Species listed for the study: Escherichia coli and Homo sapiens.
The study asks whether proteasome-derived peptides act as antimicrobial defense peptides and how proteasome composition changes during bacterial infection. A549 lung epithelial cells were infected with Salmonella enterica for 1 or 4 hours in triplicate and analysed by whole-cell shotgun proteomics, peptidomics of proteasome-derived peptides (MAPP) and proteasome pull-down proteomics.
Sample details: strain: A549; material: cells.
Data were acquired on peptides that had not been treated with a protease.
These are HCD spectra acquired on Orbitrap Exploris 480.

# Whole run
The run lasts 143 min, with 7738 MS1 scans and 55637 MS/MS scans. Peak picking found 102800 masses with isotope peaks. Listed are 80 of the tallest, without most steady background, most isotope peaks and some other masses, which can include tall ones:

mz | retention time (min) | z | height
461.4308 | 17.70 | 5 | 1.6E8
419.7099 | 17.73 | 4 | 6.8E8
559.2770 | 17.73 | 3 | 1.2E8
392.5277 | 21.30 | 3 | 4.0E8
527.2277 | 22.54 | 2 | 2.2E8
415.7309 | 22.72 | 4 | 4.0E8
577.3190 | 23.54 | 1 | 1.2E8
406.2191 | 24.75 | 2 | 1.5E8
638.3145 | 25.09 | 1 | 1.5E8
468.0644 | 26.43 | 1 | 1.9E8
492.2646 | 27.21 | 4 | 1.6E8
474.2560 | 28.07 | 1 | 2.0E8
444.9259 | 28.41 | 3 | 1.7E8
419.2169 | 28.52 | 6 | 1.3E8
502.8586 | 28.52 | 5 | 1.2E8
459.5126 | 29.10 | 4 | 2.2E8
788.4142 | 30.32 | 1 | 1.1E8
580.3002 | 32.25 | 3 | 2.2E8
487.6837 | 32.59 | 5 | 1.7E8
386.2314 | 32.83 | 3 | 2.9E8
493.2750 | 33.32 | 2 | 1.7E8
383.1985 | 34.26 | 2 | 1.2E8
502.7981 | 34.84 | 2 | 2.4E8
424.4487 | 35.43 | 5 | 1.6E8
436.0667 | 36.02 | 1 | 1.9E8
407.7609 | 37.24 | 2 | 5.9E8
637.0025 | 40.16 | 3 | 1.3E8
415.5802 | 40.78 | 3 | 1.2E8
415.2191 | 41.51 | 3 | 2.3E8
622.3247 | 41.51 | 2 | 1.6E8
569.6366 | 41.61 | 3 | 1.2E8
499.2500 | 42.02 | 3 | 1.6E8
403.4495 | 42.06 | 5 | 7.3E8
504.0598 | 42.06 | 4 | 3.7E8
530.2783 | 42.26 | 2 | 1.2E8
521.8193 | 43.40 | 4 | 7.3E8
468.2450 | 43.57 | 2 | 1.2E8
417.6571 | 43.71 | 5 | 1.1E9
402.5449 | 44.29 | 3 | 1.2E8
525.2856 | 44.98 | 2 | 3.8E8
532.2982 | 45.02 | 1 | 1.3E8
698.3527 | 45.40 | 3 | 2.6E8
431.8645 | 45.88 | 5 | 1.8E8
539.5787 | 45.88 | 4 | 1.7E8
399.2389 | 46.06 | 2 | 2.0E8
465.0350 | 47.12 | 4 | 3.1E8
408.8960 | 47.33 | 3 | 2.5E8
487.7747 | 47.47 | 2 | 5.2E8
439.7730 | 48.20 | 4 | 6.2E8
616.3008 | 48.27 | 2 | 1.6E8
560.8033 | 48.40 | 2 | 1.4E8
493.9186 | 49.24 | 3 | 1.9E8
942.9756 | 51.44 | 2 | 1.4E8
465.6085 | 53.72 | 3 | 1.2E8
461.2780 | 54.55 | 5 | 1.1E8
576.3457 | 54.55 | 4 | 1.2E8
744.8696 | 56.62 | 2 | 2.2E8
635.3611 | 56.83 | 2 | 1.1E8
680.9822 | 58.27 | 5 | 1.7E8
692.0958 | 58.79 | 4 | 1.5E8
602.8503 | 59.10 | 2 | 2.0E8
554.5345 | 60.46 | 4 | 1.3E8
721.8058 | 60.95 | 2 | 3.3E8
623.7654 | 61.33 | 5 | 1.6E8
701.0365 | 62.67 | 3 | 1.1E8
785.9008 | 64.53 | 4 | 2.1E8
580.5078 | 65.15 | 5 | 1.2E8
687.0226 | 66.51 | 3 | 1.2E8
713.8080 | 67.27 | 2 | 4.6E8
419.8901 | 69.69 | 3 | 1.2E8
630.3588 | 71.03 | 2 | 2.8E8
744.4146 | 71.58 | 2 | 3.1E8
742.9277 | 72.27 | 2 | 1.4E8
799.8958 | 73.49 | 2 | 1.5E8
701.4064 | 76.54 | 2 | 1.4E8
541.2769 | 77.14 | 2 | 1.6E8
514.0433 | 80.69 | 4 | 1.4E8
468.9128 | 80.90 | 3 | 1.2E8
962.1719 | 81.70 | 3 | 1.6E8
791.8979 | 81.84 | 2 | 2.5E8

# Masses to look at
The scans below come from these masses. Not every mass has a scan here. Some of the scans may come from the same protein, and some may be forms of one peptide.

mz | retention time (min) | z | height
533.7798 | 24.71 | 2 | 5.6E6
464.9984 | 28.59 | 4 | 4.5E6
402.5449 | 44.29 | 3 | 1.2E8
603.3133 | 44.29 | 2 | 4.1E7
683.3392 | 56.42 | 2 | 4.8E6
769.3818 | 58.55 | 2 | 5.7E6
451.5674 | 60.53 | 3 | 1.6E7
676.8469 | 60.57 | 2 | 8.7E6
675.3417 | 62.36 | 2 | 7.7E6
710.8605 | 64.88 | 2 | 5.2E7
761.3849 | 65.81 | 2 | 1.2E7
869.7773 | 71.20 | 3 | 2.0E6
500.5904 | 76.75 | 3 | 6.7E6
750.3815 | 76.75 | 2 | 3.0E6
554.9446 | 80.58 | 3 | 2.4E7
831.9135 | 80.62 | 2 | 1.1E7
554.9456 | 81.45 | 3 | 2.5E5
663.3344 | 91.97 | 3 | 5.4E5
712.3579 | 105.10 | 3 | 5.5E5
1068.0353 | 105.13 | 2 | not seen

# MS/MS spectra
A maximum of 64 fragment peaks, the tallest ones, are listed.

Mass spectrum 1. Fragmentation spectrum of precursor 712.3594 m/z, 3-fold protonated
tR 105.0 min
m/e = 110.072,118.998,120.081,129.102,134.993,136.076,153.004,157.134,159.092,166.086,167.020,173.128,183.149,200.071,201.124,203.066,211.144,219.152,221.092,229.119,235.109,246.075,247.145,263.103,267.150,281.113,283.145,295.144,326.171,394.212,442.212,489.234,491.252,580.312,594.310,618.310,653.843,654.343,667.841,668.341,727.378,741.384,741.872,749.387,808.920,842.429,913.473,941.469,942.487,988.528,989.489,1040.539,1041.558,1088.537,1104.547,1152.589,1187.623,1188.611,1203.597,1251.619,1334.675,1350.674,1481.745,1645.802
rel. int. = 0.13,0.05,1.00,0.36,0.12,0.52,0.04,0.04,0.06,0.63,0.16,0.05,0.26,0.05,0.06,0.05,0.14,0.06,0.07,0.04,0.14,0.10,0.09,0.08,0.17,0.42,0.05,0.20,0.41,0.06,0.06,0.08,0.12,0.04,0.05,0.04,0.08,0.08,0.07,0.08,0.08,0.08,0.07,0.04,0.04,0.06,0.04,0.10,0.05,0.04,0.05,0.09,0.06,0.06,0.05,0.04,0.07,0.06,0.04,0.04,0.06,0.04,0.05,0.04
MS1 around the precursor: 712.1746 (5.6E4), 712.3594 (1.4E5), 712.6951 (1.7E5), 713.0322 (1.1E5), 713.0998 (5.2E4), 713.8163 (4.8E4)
Proposed peptide: SDYKGKYVVFFFYPLDF
P(correct): 90%
Source protein: Peroxiredoxin-1 (PRDX1, Q06830)
Assignments:
120.081 immonium F
166.086 y1
136.076 immonium Y
281.113 y2
326.171 int PLD
183.149 int PL-CO
295.144 int FF
267.150 int FF-CO
211.144 int PL
491.252 y4
941.469 b8
1040.539 b9
247.145 int VF
263.103 y2-H2O
489.234 int YPLD
668.341 b11++ isotope
741.384 b12++
667.841 b11++
1187.623 b10
442.212 int FFF
394.212 int VFF
1334.675 b11
201.124 int LD-CO
594.310 b10++
203.066 b2
1481.745 b12
229.119 int LD
913.473 a8

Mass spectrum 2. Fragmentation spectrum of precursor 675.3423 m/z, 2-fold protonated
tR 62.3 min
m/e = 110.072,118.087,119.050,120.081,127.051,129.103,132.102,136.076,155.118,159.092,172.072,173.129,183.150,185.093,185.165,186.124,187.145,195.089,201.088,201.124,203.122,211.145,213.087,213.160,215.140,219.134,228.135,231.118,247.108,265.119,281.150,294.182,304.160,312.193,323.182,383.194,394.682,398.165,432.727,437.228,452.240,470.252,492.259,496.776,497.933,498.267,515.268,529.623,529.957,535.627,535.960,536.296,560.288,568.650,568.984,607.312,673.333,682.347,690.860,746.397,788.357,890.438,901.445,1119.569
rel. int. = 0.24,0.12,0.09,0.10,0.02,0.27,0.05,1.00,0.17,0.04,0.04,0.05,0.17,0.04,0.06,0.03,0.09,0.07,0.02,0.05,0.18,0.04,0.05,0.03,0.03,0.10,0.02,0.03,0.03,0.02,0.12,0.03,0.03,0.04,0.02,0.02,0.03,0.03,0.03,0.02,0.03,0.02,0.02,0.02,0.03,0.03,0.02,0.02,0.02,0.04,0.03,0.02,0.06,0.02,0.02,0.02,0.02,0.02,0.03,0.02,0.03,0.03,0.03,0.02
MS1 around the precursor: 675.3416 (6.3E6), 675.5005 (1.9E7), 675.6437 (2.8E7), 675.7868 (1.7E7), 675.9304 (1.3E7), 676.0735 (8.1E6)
Proposed peptide: VMPDGQFKDISL
P(correct): 90%
Source protein: Peroxiredoxin-1 (PRDX1, Q06830)
Assignments:
203.122 a2
120.081 immonium F
219.134 y2
560.288 y10++
132.102 y1
201.124 y2-H2O
231.118 b2
1119.569 y10

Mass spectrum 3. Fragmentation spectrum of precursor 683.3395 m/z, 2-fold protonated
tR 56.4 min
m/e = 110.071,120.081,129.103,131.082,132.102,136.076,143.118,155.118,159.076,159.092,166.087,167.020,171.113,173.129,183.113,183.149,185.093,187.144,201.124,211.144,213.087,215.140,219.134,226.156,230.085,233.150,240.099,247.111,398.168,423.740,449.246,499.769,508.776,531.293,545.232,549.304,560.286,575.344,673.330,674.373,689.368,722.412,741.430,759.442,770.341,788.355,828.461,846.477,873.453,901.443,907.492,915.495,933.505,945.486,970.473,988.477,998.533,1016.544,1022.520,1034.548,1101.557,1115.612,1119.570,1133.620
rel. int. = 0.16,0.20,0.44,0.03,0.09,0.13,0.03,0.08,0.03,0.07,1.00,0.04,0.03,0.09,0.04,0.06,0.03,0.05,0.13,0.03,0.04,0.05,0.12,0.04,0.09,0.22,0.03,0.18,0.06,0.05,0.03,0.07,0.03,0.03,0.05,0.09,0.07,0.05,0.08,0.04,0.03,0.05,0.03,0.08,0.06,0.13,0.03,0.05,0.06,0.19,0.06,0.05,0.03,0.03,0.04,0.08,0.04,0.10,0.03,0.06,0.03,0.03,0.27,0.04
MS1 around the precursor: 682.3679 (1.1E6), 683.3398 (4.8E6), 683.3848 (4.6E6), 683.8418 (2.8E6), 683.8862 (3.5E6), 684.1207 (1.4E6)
Relative to scan 2, this peptide measures about 15.99 Da heavier. The peaks in common include scan 2's y1, y2, y10 and y10++. Moved by the same mass: scan 2's b2 to 247.111.
Proposed peptide: VM[Oxidation]PDGQFKDISL
P(correct): 99%
Source protein: Peroxiredoxin-1 (PRDX1, Q06830)
Assignments:
1119.570 y10
120.081 immonium F
247.111 b2
201.124 y2-H2O
219.134 y2
132.102 y1
673.330 int PDGQFK
560.286 y10++
398.168 int PDGQ
907.492 y8
575.344 y5
722.412 y6
183.113 b2-CH4SO
1101.557 y10-H2O
1022.520 y9

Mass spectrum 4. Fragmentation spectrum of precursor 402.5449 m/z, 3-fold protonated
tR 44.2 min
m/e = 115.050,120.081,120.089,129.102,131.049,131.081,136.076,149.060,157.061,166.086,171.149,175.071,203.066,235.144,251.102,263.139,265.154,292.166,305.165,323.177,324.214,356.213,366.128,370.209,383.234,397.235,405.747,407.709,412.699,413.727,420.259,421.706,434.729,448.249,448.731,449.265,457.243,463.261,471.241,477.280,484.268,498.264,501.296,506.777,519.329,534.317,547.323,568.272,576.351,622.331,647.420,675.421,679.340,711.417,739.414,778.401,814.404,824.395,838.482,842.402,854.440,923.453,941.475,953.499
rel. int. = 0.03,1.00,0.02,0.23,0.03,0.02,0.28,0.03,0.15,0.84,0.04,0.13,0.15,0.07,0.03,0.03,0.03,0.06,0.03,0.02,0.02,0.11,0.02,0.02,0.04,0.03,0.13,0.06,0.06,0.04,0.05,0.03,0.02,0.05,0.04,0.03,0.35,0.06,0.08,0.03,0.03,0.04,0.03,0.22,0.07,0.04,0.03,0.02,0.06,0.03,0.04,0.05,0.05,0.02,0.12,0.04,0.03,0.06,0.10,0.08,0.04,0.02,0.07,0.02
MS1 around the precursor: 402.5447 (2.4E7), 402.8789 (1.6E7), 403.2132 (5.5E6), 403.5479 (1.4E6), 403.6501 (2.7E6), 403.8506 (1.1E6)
Relative to scan 1, the neutral mass is about 929.44 Da lighter. The peaks in common include scan 1's b2, b8 and y1.
Proposed peptide: SDYKGKYVVF
P(correct): 99%
Source protein: Peroxiredoxin-1 (PRDX1, Q06830)
Assignments:
120.081 immonium F
166.086 y1
136.076 immonium Y
203.066 b2
175.071 a2
471.241 b8++
842.402 b7
941.475 b8
235.144 int YV-CO
824.395 b7-H2O
292.166 int YK
412.699 b7-H2O++
679.340 b6
421.706 b7++
477.280 int YKGK
814.404 a7
263.139 int YV
265.154 y2
366.128 b3
923.453 b8-H2O

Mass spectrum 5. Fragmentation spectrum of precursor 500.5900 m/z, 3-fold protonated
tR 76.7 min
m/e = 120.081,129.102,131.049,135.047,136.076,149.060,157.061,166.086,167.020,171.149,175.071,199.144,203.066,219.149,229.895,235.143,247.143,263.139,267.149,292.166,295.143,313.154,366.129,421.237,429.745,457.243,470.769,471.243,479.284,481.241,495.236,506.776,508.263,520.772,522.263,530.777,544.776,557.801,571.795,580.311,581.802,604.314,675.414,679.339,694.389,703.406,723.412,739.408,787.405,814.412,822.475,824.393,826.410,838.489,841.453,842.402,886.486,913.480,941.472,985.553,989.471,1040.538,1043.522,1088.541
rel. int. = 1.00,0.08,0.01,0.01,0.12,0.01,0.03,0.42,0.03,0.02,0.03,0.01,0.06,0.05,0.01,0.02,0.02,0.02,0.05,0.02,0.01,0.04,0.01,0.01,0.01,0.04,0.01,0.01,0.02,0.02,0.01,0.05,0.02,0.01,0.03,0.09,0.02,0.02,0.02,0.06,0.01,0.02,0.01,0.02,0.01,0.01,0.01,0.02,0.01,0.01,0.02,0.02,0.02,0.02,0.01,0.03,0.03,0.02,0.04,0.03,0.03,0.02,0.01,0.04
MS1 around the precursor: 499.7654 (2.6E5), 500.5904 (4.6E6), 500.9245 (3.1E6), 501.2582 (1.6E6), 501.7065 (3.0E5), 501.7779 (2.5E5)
Compared with scan 4, this peptide measures about 294.14 Da heavier. Shared peaks include scan 4's b2, b3, b6, b7, b8, b8++ and y1.
Proposed peptide: SDYKGKYVVFFF
P(correct): 99%
Source protein: Peroxiredoxin-1 (PRDX1, Q06830)
Assignments:
120.081 immonium F
166.086 y1
136.076 immonium Y
203.066 b2
219.149 int VF-CO
941.472 b8
313.154 y2
175.071 a2
842.402 b7
292.166 int YK
247.143 int VF
235.143 int YV-CO
171.149 int VV-CO
679.339 b6
1040.538 b9
824.393 b7-H2O
913.480 a8
263.139 int YV
199.144 int VV
814.412 a7
295.143 y2-H2O
520.772 b9++
366.129 b3
471.243 b8++

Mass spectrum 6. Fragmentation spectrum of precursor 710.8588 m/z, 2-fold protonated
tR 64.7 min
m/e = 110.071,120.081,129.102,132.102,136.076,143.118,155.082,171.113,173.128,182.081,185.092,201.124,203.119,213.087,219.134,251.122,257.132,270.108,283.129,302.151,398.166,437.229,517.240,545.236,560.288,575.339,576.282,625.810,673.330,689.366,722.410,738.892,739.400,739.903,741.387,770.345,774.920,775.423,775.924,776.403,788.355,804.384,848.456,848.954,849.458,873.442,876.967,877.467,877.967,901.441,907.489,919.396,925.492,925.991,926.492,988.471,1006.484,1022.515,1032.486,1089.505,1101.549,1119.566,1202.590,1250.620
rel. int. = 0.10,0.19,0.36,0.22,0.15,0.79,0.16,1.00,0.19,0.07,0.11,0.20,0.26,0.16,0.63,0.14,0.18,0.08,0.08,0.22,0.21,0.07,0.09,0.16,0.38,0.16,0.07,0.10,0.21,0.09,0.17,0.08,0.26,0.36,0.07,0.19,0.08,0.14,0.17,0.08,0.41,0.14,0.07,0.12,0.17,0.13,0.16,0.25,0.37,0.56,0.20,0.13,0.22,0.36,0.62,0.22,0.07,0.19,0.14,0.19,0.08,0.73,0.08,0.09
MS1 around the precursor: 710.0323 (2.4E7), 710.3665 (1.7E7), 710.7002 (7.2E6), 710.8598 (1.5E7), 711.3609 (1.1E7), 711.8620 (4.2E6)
Compared with scan 2, this peptide measures about 71.03 Da heavier. Shared peaks include scan 2's y1, y2, y10 and y10++. Moved by the same mass: that scan's b2 to 302.151 (b3 here).
Proposed peptide: AVMPDGQFKDISL
P(correct): 99%
Source protein: Peroxiredoxin-1 (PRDX1, Q06830)
Assignments:
171.113 b2
143.118 a2
1119.566 y10
219.134 y2
560.288 y10++
132.102 y1
302.151 b3
673.330 int PDGQFK
398.166 int PDGQ
201.124 y2-H2O
907.489 y8
120.081 immonium F
1089.505 b10
1022.515 y9
722.410 y6
575.339 y5
545.236 int PDGQF
625.810 y11++
1250.620 y11
1101.549 y10-H2O
270.108 int PDG
1202.590 b11

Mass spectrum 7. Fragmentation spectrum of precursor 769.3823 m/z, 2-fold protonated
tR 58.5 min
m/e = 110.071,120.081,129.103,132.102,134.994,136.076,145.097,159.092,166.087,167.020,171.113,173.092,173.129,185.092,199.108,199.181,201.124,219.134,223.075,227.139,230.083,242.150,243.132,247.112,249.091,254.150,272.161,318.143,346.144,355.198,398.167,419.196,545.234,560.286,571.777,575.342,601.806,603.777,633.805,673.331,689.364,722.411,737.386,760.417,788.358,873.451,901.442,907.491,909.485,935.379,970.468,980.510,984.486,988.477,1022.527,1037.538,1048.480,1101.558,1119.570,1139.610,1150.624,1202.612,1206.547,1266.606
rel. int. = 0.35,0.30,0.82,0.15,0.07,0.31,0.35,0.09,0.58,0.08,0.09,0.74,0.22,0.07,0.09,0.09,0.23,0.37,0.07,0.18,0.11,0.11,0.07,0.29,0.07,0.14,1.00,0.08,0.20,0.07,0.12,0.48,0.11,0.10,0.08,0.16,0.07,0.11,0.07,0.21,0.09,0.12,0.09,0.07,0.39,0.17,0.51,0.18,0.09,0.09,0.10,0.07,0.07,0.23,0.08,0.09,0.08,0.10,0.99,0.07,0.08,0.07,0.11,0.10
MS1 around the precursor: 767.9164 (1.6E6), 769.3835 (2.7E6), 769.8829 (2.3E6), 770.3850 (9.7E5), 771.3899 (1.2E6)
Relative to scan 3, the neutral mass is about 172.09 Da heavier. The peaks in common include that scan's y1, y2, y5, y6, y8, y10 and y10++. Moved by the same mass: scan 3's b2 to 419.196 (b4 here).
Proposed peptide: TAVM[Oxidation]PDGQFKDISL
P(correct): 99%
Source protein: Peroxiredoxin-1 (PRDX1, Q06830)
Assignments:
272.161 b3
1119.570 y10
173.092 b2
419.196 b4
219.134 y2
145.097 a2
120.081 immonium F
247.112 int VM[Oxidation]
201.124 y2-H2O
673.331 int PDGQFK
907.491 y8
575.342 y5
132.102 y1
254.150 b3-H2O
722.411 y6
398.167 int PDGQ
1206.547 b11
603.777 b11++
545.234 int PDGQF
560.286 y10++
1101.558 y10-H2O
1266.606 y11
171.113 int AV
737.386 precursor-CH4SO++
355.198 b4-CH4SO
1202.612 y11-CH4SO
633.805 y11++
601.806 y11-CH4SO++

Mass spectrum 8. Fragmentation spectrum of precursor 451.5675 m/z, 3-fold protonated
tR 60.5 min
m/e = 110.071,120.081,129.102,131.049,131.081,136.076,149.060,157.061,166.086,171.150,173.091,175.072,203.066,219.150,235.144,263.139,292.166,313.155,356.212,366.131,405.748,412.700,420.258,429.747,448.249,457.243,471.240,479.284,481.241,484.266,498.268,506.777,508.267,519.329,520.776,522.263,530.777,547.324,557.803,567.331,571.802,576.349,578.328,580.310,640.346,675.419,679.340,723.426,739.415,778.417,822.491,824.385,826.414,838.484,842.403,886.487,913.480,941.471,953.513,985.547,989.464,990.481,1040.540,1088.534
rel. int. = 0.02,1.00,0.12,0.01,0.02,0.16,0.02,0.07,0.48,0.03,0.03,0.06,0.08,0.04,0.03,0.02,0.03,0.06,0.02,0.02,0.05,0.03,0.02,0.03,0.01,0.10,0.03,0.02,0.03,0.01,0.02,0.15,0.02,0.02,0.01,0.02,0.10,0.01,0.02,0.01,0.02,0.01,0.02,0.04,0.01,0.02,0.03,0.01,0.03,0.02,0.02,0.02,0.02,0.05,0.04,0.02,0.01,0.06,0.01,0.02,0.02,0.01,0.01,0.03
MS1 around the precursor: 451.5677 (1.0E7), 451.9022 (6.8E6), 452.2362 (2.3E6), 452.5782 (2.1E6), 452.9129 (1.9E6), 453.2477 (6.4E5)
Against scan 5, this peptide measures about 147.07 Da lighter. Recurring here: that scan's b6, b7, b8, b8++, b9, b9++, y1 and y2.
Proposed peptide: SDYKGKYVVFF
P(correct): 99%
Source protein: Peroxiredoxin-1 (PRDX1, Q06830)
Assignments:
120.081 immonium F
166.086 y1
136.076 immonium Y
203.066 b2
313.155 y2
941.471 b8
175.072 a2
842.403 b7
235.144 int YV-CO
471.240 b8++
679.340 b6
292.166 int YK
412.700 b7-H2O++
263.139 int YV
366.131 b3
520.776 b9++
913.480 a8
1040.540 b9

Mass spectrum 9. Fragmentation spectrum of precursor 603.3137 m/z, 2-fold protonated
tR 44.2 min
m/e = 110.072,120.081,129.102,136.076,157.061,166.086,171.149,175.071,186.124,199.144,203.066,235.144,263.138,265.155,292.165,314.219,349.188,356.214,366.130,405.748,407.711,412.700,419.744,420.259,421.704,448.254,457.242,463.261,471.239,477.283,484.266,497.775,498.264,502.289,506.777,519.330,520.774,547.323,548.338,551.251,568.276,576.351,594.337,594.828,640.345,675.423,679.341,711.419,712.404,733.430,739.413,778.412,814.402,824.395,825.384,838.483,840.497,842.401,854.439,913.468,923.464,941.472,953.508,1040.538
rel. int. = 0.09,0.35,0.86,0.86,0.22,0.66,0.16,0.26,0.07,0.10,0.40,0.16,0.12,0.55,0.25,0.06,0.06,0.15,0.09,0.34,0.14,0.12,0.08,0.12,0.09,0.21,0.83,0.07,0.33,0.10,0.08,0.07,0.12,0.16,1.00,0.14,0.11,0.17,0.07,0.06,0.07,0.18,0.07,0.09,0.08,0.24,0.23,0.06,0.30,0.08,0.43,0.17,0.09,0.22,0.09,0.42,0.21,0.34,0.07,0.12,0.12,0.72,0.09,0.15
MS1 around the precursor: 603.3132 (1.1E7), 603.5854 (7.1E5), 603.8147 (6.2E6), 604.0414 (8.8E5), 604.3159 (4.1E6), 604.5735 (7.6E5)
Same neutral mass as scan 4, in a different charge state and at about the same time. The peaks in common include scan 4's b3, b6, b7, b7++, b8, b8++, y1 and y2.
Proposed peptide: SDYKGKYVVF
P(correct): 99%
Source protein: Peroxiredoxin-1 (PRDX1, Q06830)
Assignments:
136.076 immonium Y
941.472 b8
166.086 y1
265.155 y2
203.066 b2
120.081 immonium F
842.401 b7
471.239 b8++
712.404 y6
175.071 a2
292.165 int YK
679.341 b6
824.395 b7-H2O
840.497 y7
448.254 int GKYV
235.144 int YV-CO
171.149 int VV-CO
502.289 y8++
1040.538 b9
412.700 b7-H2O++
923.464 b8-H2O
263.138 int YV
520.774 b9++
477.283 int YKGK
199.144 int VV
366.130 b3
421.704 b7++
825.384 b7-NH3
186.124 int KG
349.188 int YKG
551.251 b5
314.219 int KGK

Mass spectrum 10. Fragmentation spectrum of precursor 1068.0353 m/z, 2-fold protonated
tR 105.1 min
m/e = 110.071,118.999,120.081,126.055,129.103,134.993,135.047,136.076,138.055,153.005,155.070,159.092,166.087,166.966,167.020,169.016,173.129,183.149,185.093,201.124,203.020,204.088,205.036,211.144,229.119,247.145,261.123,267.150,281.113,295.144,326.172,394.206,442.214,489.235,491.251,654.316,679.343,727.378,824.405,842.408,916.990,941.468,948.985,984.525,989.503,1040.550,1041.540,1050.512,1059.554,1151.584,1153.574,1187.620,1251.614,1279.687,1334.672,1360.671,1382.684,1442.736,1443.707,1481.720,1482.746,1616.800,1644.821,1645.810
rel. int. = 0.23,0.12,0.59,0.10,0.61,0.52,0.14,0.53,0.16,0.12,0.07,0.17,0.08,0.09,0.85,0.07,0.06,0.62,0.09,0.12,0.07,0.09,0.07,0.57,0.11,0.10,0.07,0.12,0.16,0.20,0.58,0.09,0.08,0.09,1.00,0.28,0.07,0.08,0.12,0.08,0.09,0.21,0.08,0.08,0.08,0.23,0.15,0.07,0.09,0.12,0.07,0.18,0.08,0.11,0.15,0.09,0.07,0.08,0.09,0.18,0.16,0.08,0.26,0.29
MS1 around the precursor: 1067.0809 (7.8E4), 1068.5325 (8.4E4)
Same neutral mass as scan 1, in a different charge state and at about the same time. Recurring here: that scan's b8, b9, b10, b11, y1, y2 and y4.
Proposed peptide: SDYKGKYVVFFFYPLDF
P(correct): 90%
Source protein: Peroxiredoxin-1 (PRDX1, Q06830)
Assignments:
491.251 y4
120.081 immonium F
326.172 int PLD
136.076 immonium Y
1645.810 b13 isotope
654.316 y5
1644.821 b13
1040.550 b9
941.468 b8
1187.620 b10
281.113 y2
1334.672 b11
824.405 b7-H2O
489.235 int YPLD
842.408 b7
166.087 y1
442.214 int FFF
679.343 b6

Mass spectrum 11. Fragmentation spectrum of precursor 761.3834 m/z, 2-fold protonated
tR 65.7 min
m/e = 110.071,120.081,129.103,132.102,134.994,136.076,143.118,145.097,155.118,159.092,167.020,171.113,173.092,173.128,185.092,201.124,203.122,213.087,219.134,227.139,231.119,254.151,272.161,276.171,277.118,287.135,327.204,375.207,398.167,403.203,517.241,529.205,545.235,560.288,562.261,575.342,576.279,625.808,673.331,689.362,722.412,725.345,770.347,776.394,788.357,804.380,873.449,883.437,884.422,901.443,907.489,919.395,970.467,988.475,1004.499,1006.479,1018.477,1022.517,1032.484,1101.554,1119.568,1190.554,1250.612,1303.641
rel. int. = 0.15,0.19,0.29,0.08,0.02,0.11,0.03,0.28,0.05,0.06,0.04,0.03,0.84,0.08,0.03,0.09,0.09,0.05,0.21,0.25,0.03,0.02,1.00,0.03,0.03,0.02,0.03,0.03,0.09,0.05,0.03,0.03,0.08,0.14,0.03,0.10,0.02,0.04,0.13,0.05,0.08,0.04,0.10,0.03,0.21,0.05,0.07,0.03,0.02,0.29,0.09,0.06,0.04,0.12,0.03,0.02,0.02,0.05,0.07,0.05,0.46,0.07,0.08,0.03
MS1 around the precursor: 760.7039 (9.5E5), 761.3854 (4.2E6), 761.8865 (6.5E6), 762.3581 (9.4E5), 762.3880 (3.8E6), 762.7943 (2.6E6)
Compared with scan 7, this peptide measures about 16.00 Da lighter. Recurring here: that scan's b3, y1, y2, y5, y6, y8, y10 and y10++. Moved by the same mass, divided by the ion's charge: that scan's b4 to 403.203, b11 to 1190.554, y11 to 1250.612, y11++ to 625.808.
Proposed peptide: TAVMPDGQFKDISL
P(correct): 99%
Source protein: Peroxiredoxin-1 (PRDX1, Q06830)
Assignments:
272.161 b3
173.092 b2
1119.568 y10
145.097 a2
219.134 y2
120.081 immonium F
560.288 y10++
673.331 int PDGQFK
575.342 y5
398.167 int PDGQ
907.489 y8
203.122 int VM-CO
201.124 y2-H2O
132.102 y1
722.412 y6
1250.612 y11
545.235 int PDGQF
1190.554 b11
403.203 b4
1022.517 y9
213.087 int PD
1101.554 y10-H2O
625.808 y11++
231.119 int VM
276.171 int FK
375.207 a4
171.113 int AV
185.092 int PD-CO
1303.641 b12
143.118 int AV-CO
1004.499 y9-H2O
254.151 b3-H2O

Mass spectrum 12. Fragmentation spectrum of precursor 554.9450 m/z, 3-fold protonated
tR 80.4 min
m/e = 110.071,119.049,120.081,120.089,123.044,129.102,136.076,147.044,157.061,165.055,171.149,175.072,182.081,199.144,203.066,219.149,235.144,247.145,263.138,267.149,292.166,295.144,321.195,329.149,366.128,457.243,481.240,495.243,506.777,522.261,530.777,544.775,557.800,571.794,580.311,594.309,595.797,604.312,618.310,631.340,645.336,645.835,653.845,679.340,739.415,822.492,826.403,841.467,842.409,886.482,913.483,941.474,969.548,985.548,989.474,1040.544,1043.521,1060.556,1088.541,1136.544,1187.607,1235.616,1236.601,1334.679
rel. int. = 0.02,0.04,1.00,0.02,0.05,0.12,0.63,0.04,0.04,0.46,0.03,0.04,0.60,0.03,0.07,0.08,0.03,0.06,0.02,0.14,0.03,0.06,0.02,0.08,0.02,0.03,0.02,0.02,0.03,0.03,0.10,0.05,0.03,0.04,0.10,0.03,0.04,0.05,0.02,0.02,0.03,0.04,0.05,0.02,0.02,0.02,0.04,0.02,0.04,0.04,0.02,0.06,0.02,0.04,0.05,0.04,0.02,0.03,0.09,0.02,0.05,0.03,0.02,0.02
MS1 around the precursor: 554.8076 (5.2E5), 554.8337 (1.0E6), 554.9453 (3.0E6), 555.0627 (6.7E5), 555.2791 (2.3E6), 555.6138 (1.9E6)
Relative to scan 5, this peptide measures about 163.07 Da heavier. Shared peaks include that scan's b2, b3, b6, b7, b8 and b9. Moved by the same mass: that scan's y1 to 329.149 (y2 here).
Proposed peptide: SDYKGKYVVFFFY
P(correct): 99%
Source protein: Peroxiredoxin-1 (PRDX1, Q06830)
Assignments:
120.081 immonium F
136.076 immonium Y
182.081 y1
267.149 int FF-CO
219.149 int VF-CO
329.149 y2
203.066 b2
941.474 b8
247.145 int VF
295.144 int FF
1187.607 b10
175.072 a2
1040.544 b9
842.409 b7
594.309 b10++
235.144 int YV-CO
292.166 int YK
171.149 int VV-CO
199.144 int VV
913.483 a8
679.340 b6
366.128 b3
263.138 int YV
1334.679 b11

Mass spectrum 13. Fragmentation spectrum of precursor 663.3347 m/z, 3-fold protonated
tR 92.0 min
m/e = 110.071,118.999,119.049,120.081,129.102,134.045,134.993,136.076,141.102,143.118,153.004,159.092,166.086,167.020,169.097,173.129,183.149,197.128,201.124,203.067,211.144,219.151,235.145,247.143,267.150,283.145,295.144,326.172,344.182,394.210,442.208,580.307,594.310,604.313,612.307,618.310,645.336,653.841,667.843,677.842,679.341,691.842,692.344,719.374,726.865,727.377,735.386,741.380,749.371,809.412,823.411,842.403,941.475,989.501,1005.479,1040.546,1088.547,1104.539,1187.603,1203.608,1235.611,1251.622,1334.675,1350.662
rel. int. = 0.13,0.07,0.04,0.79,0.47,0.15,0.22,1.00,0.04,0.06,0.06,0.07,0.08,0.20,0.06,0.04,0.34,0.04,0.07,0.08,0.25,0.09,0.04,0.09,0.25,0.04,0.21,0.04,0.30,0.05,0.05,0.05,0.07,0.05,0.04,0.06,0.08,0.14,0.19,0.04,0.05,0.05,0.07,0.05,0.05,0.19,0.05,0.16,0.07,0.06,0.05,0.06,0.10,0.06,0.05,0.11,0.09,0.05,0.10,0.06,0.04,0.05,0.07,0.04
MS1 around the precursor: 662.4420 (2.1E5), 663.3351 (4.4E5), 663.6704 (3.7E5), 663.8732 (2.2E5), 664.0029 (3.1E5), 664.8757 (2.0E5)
Compared with scan 10, the neutral mass is about 147.07 Da lighter. Recurring here: that scan's b6, b7, b8, b9, b10 and b11. Shifted by that mass: that scan's y2 to 134.045 (y1 here), y4 to 344.182 (y3 here).
Proposed peptide: SDYKGKYVVFFFYPLD
P(correct): 99%
Source protein: Peroxiredoxin-1 (PRDX1, Q06830)
Assignments:
136.076 immonium Y
120.081 immonium F
183.149 int PL-CO
344.182 y3
267.150 int FF-CO
211.144 int PL
295.144 int FF
667.843 b11++
741.380 b12++
134.045 y1
1040.546 b9
1187.603 b10
941.475 b8
247.143 int VF
219.151 int VF-CO
203.067 b2
594.310 b10++
1334.675 b11
842.403 b7
719.374 y11++
394.210 int VFF
679.341 b6
326.172 y3-H2O

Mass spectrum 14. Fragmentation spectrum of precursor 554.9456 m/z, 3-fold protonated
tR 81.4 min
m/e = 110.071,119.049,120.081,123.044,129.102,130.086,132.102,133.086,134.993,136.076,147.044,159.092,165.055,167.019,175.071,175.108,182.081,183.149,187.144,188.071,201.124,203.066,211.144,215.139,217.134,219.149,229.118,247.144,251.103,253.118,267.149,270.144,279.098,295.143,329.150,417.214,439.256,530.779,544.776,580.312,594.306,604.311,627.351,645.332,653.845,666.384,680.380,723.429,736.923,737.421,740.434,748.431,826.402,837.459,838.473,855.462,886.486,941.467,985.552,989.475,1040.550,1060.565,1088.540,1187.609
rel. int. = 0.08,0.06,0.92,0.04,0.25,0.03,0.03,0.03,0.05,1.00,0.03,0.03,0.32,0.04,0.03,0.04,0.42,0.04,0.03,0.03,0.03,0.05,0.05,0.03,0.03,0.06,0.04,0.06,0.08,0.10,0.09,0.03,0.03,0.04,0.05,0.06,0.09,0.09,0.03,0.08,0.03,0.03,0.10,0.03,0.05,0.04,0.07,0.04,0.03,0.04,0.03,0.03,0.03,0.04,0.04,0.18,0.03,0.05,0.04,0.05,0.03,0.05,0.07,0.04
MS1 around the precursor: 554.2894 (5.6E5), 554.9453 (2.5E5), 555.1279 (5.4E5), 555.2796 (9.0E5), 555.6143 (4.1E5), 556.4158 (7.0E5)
Same precursor as scan 12. Recurring here: that scan's b2, b8, b9, b10, b10++, y1 and y2.
Proposed peptide: SDYKGKYVVFFFY
P(correct): 99%
Source protein: Peroxiredoxin-1 (PRDX1, Q06830)
Assignments:
136.076 immonium Y
120.081 immonium F
182.081 y1
267.149 int FF-CO
251.103 int DY-CO
219.149 int VF-CO
247.144 int VF
329.150 y2
941.467 b8
203.066 b2
1187.609 b10
295.143 int FF
1040.550 b9
279.098 int DY
175.071 a2
594.306 b10++
Probable co-eluting peptide: FPATPLLDYA, 2+, precursor 554.29. Ions: y2 253.118, b4 417.214, b6 627.351, b7 740.434, b8 855.462

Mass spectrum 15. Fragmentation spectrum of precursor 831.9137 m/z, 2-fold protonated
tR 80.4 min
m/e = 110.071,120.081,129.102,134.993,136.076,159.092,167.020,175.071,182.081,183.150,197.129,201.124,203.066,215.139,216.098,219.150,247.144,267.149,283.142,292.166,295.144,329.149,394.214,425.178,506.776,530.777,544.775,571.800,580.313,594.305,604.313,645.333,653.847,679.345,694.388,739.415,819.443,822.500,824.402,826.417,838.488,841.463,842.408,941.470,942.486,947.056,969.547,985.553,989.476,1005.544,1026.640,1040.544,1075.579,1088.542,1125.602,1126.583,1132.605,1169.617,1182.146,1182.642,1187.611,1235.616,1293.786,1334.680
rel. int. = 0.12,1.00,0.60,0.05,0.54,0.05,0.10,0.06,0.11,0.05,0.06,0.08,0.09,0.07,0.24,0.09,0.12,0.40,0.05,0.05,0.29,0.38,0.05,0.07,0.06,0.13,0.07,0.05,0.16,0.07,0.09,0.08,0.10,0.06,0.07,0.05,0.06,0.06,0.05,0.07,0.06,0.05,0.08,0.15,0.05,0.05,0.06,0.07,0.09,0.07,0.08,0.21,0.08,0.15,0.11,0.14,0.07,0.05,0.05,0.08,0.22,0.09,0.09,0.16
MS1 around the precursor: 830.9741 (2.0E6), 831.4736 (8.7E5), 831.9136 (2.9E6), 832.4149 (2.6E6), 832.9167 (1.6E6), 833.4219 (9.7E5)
The same neutral mass as scan 12, at another charge and at about the same time. The peaks in common include scan 12's b7, b8, b9, b10, b10++, b11, y1 and y2.
Proposed peptide: SDYKGKYVVFFFY
P(correct): 99%
Source protein: Peroxiredoxin-1 (PRDX1, Q06830)
Assignments:
120.081 immonium F
136.076 immonium Y
329.149 y2
1187.611 b10
1040.544 b9
1334.680 b11
941.470 b8
182.081 y1
203.066 b2
842.408 b7
594.305 b10++
679.345 b6
175.071 a2
394.214 int VFF
1169.617 y9
824.402 b7-H2O

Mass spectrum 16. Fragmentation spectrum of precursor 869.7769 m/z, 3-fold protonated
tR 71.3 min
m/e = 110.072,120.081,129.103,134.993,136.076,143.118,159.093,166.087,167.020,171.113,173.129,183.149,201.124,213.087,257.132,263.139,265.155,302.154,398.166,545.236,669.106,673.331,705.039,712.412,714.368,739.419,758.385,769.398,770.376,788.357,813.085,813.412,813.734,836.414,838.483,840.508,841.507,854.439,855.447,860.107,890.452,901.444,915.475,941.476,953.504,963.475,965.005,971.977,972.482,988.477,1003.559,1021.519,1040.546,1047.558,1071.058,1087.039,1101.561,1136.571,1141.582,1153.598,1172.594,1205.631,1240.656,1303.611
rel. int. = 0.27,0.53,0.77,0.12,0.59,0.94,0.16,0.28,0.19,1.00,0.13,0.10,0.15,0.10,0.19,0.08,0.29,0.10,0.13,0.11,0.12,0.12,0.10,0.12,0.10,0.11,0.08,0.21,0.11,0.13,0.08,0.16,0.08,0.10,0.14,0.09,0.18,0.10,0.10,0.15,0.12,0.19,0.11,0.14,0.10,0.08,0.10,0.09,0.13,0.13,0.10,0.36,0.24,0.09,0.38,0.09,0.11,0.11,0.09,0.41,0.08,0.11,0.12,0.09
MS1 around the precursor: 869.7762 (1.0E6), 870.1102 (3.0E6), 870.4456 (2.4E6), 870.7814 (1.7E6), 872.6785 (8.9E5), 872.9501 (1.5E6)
Against scan 6, the neutral mass is about 1186.61 Da heavier. Recurring here: scan 6's b2 and b3. Moved by the same mass, divided by the ion's charge: scan 6's y10++ to 1153.598 (y20++ here).
Proposed peptide: AVMPDGQFKDISLSDYKGKYVVF
P(correct): 90%
Source protein: Peroxiredoxin-1 (PRDX1, Q06830)
Assignments:
171.113 b2
143.118 a2
136.076 immonium Y
120.081 immonium F
1153.598 y20++
265.155 y2
166.087 y1
769.398 y20+++
398.166 int PDGQ
673.331 int PDGQFK
712.412 y6
1101.561 y9-NH3
1205.631 y10
545.236 int PDGQF
1003.559 y8
302.154 b3
1047.558 y18++
840.508 y7
813.085 y21+++

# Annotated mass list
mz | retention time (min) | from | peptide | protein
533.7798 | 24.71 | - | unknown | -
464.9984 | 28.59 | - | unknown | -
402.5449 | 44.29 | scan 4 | SDYKGKYVVF | PRDX1
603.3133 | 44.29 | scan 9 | SDYKGKYVVF | PRDX1
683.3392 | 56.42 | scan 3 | VM[Oxidation]PDGQFKDISL | PRDX1
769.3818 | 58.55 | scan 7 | TAVM[Oxidation]PDGQFKDISL | PRDX1
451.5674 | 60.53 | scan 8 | SDYKGKYVVFF | PRDX1
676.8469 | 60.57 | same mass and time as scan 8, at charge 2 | SDYKGKYVVFF | PRDX1
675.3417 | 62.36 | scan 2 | VMPDGQFKDISL | PRDX1
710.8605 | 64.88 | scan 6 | AVMPDGQFKDISL | PRDX1
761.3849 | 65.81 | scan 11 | TAVMPDGQFKDISL | PRDX1
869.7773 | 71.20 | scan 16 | AVMPDGQFKDISLSDYKGKYVVF | PRDX1
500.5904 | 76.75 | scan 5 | SDYKGKYVVFFF | PRDX1
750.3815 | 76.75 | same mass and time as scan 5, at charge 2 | SDYKGKYVVFFF | PRDX1
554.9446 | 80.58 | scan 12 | SDYKGKYVVFFFY | PRDX1
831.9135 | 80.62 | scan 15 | SDYKGKYVVFFFY | PRDX1
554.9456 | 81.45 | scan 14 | SDYKGKYVVFFFY | PRDX1
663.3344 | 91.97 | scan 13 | SDYKGKYVVFFFYPLD | PRDX1
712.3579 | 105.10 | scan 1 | SDYKGKYVVFFFYPLDF | PRDX1
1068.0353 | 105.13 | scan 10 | SDYKGKYVVFFFYPLDF | PRDX1

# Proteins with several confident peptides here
- Scans 1, 2, 3, 4, 5, 6, 7, 8, 9, 10, 11, 12, 13, 14, 15 and 16: 10 peptides of Peroxiredoxin-1 (PRDX1, Q06830). These scans cover residues 18-48 of its 199 residues.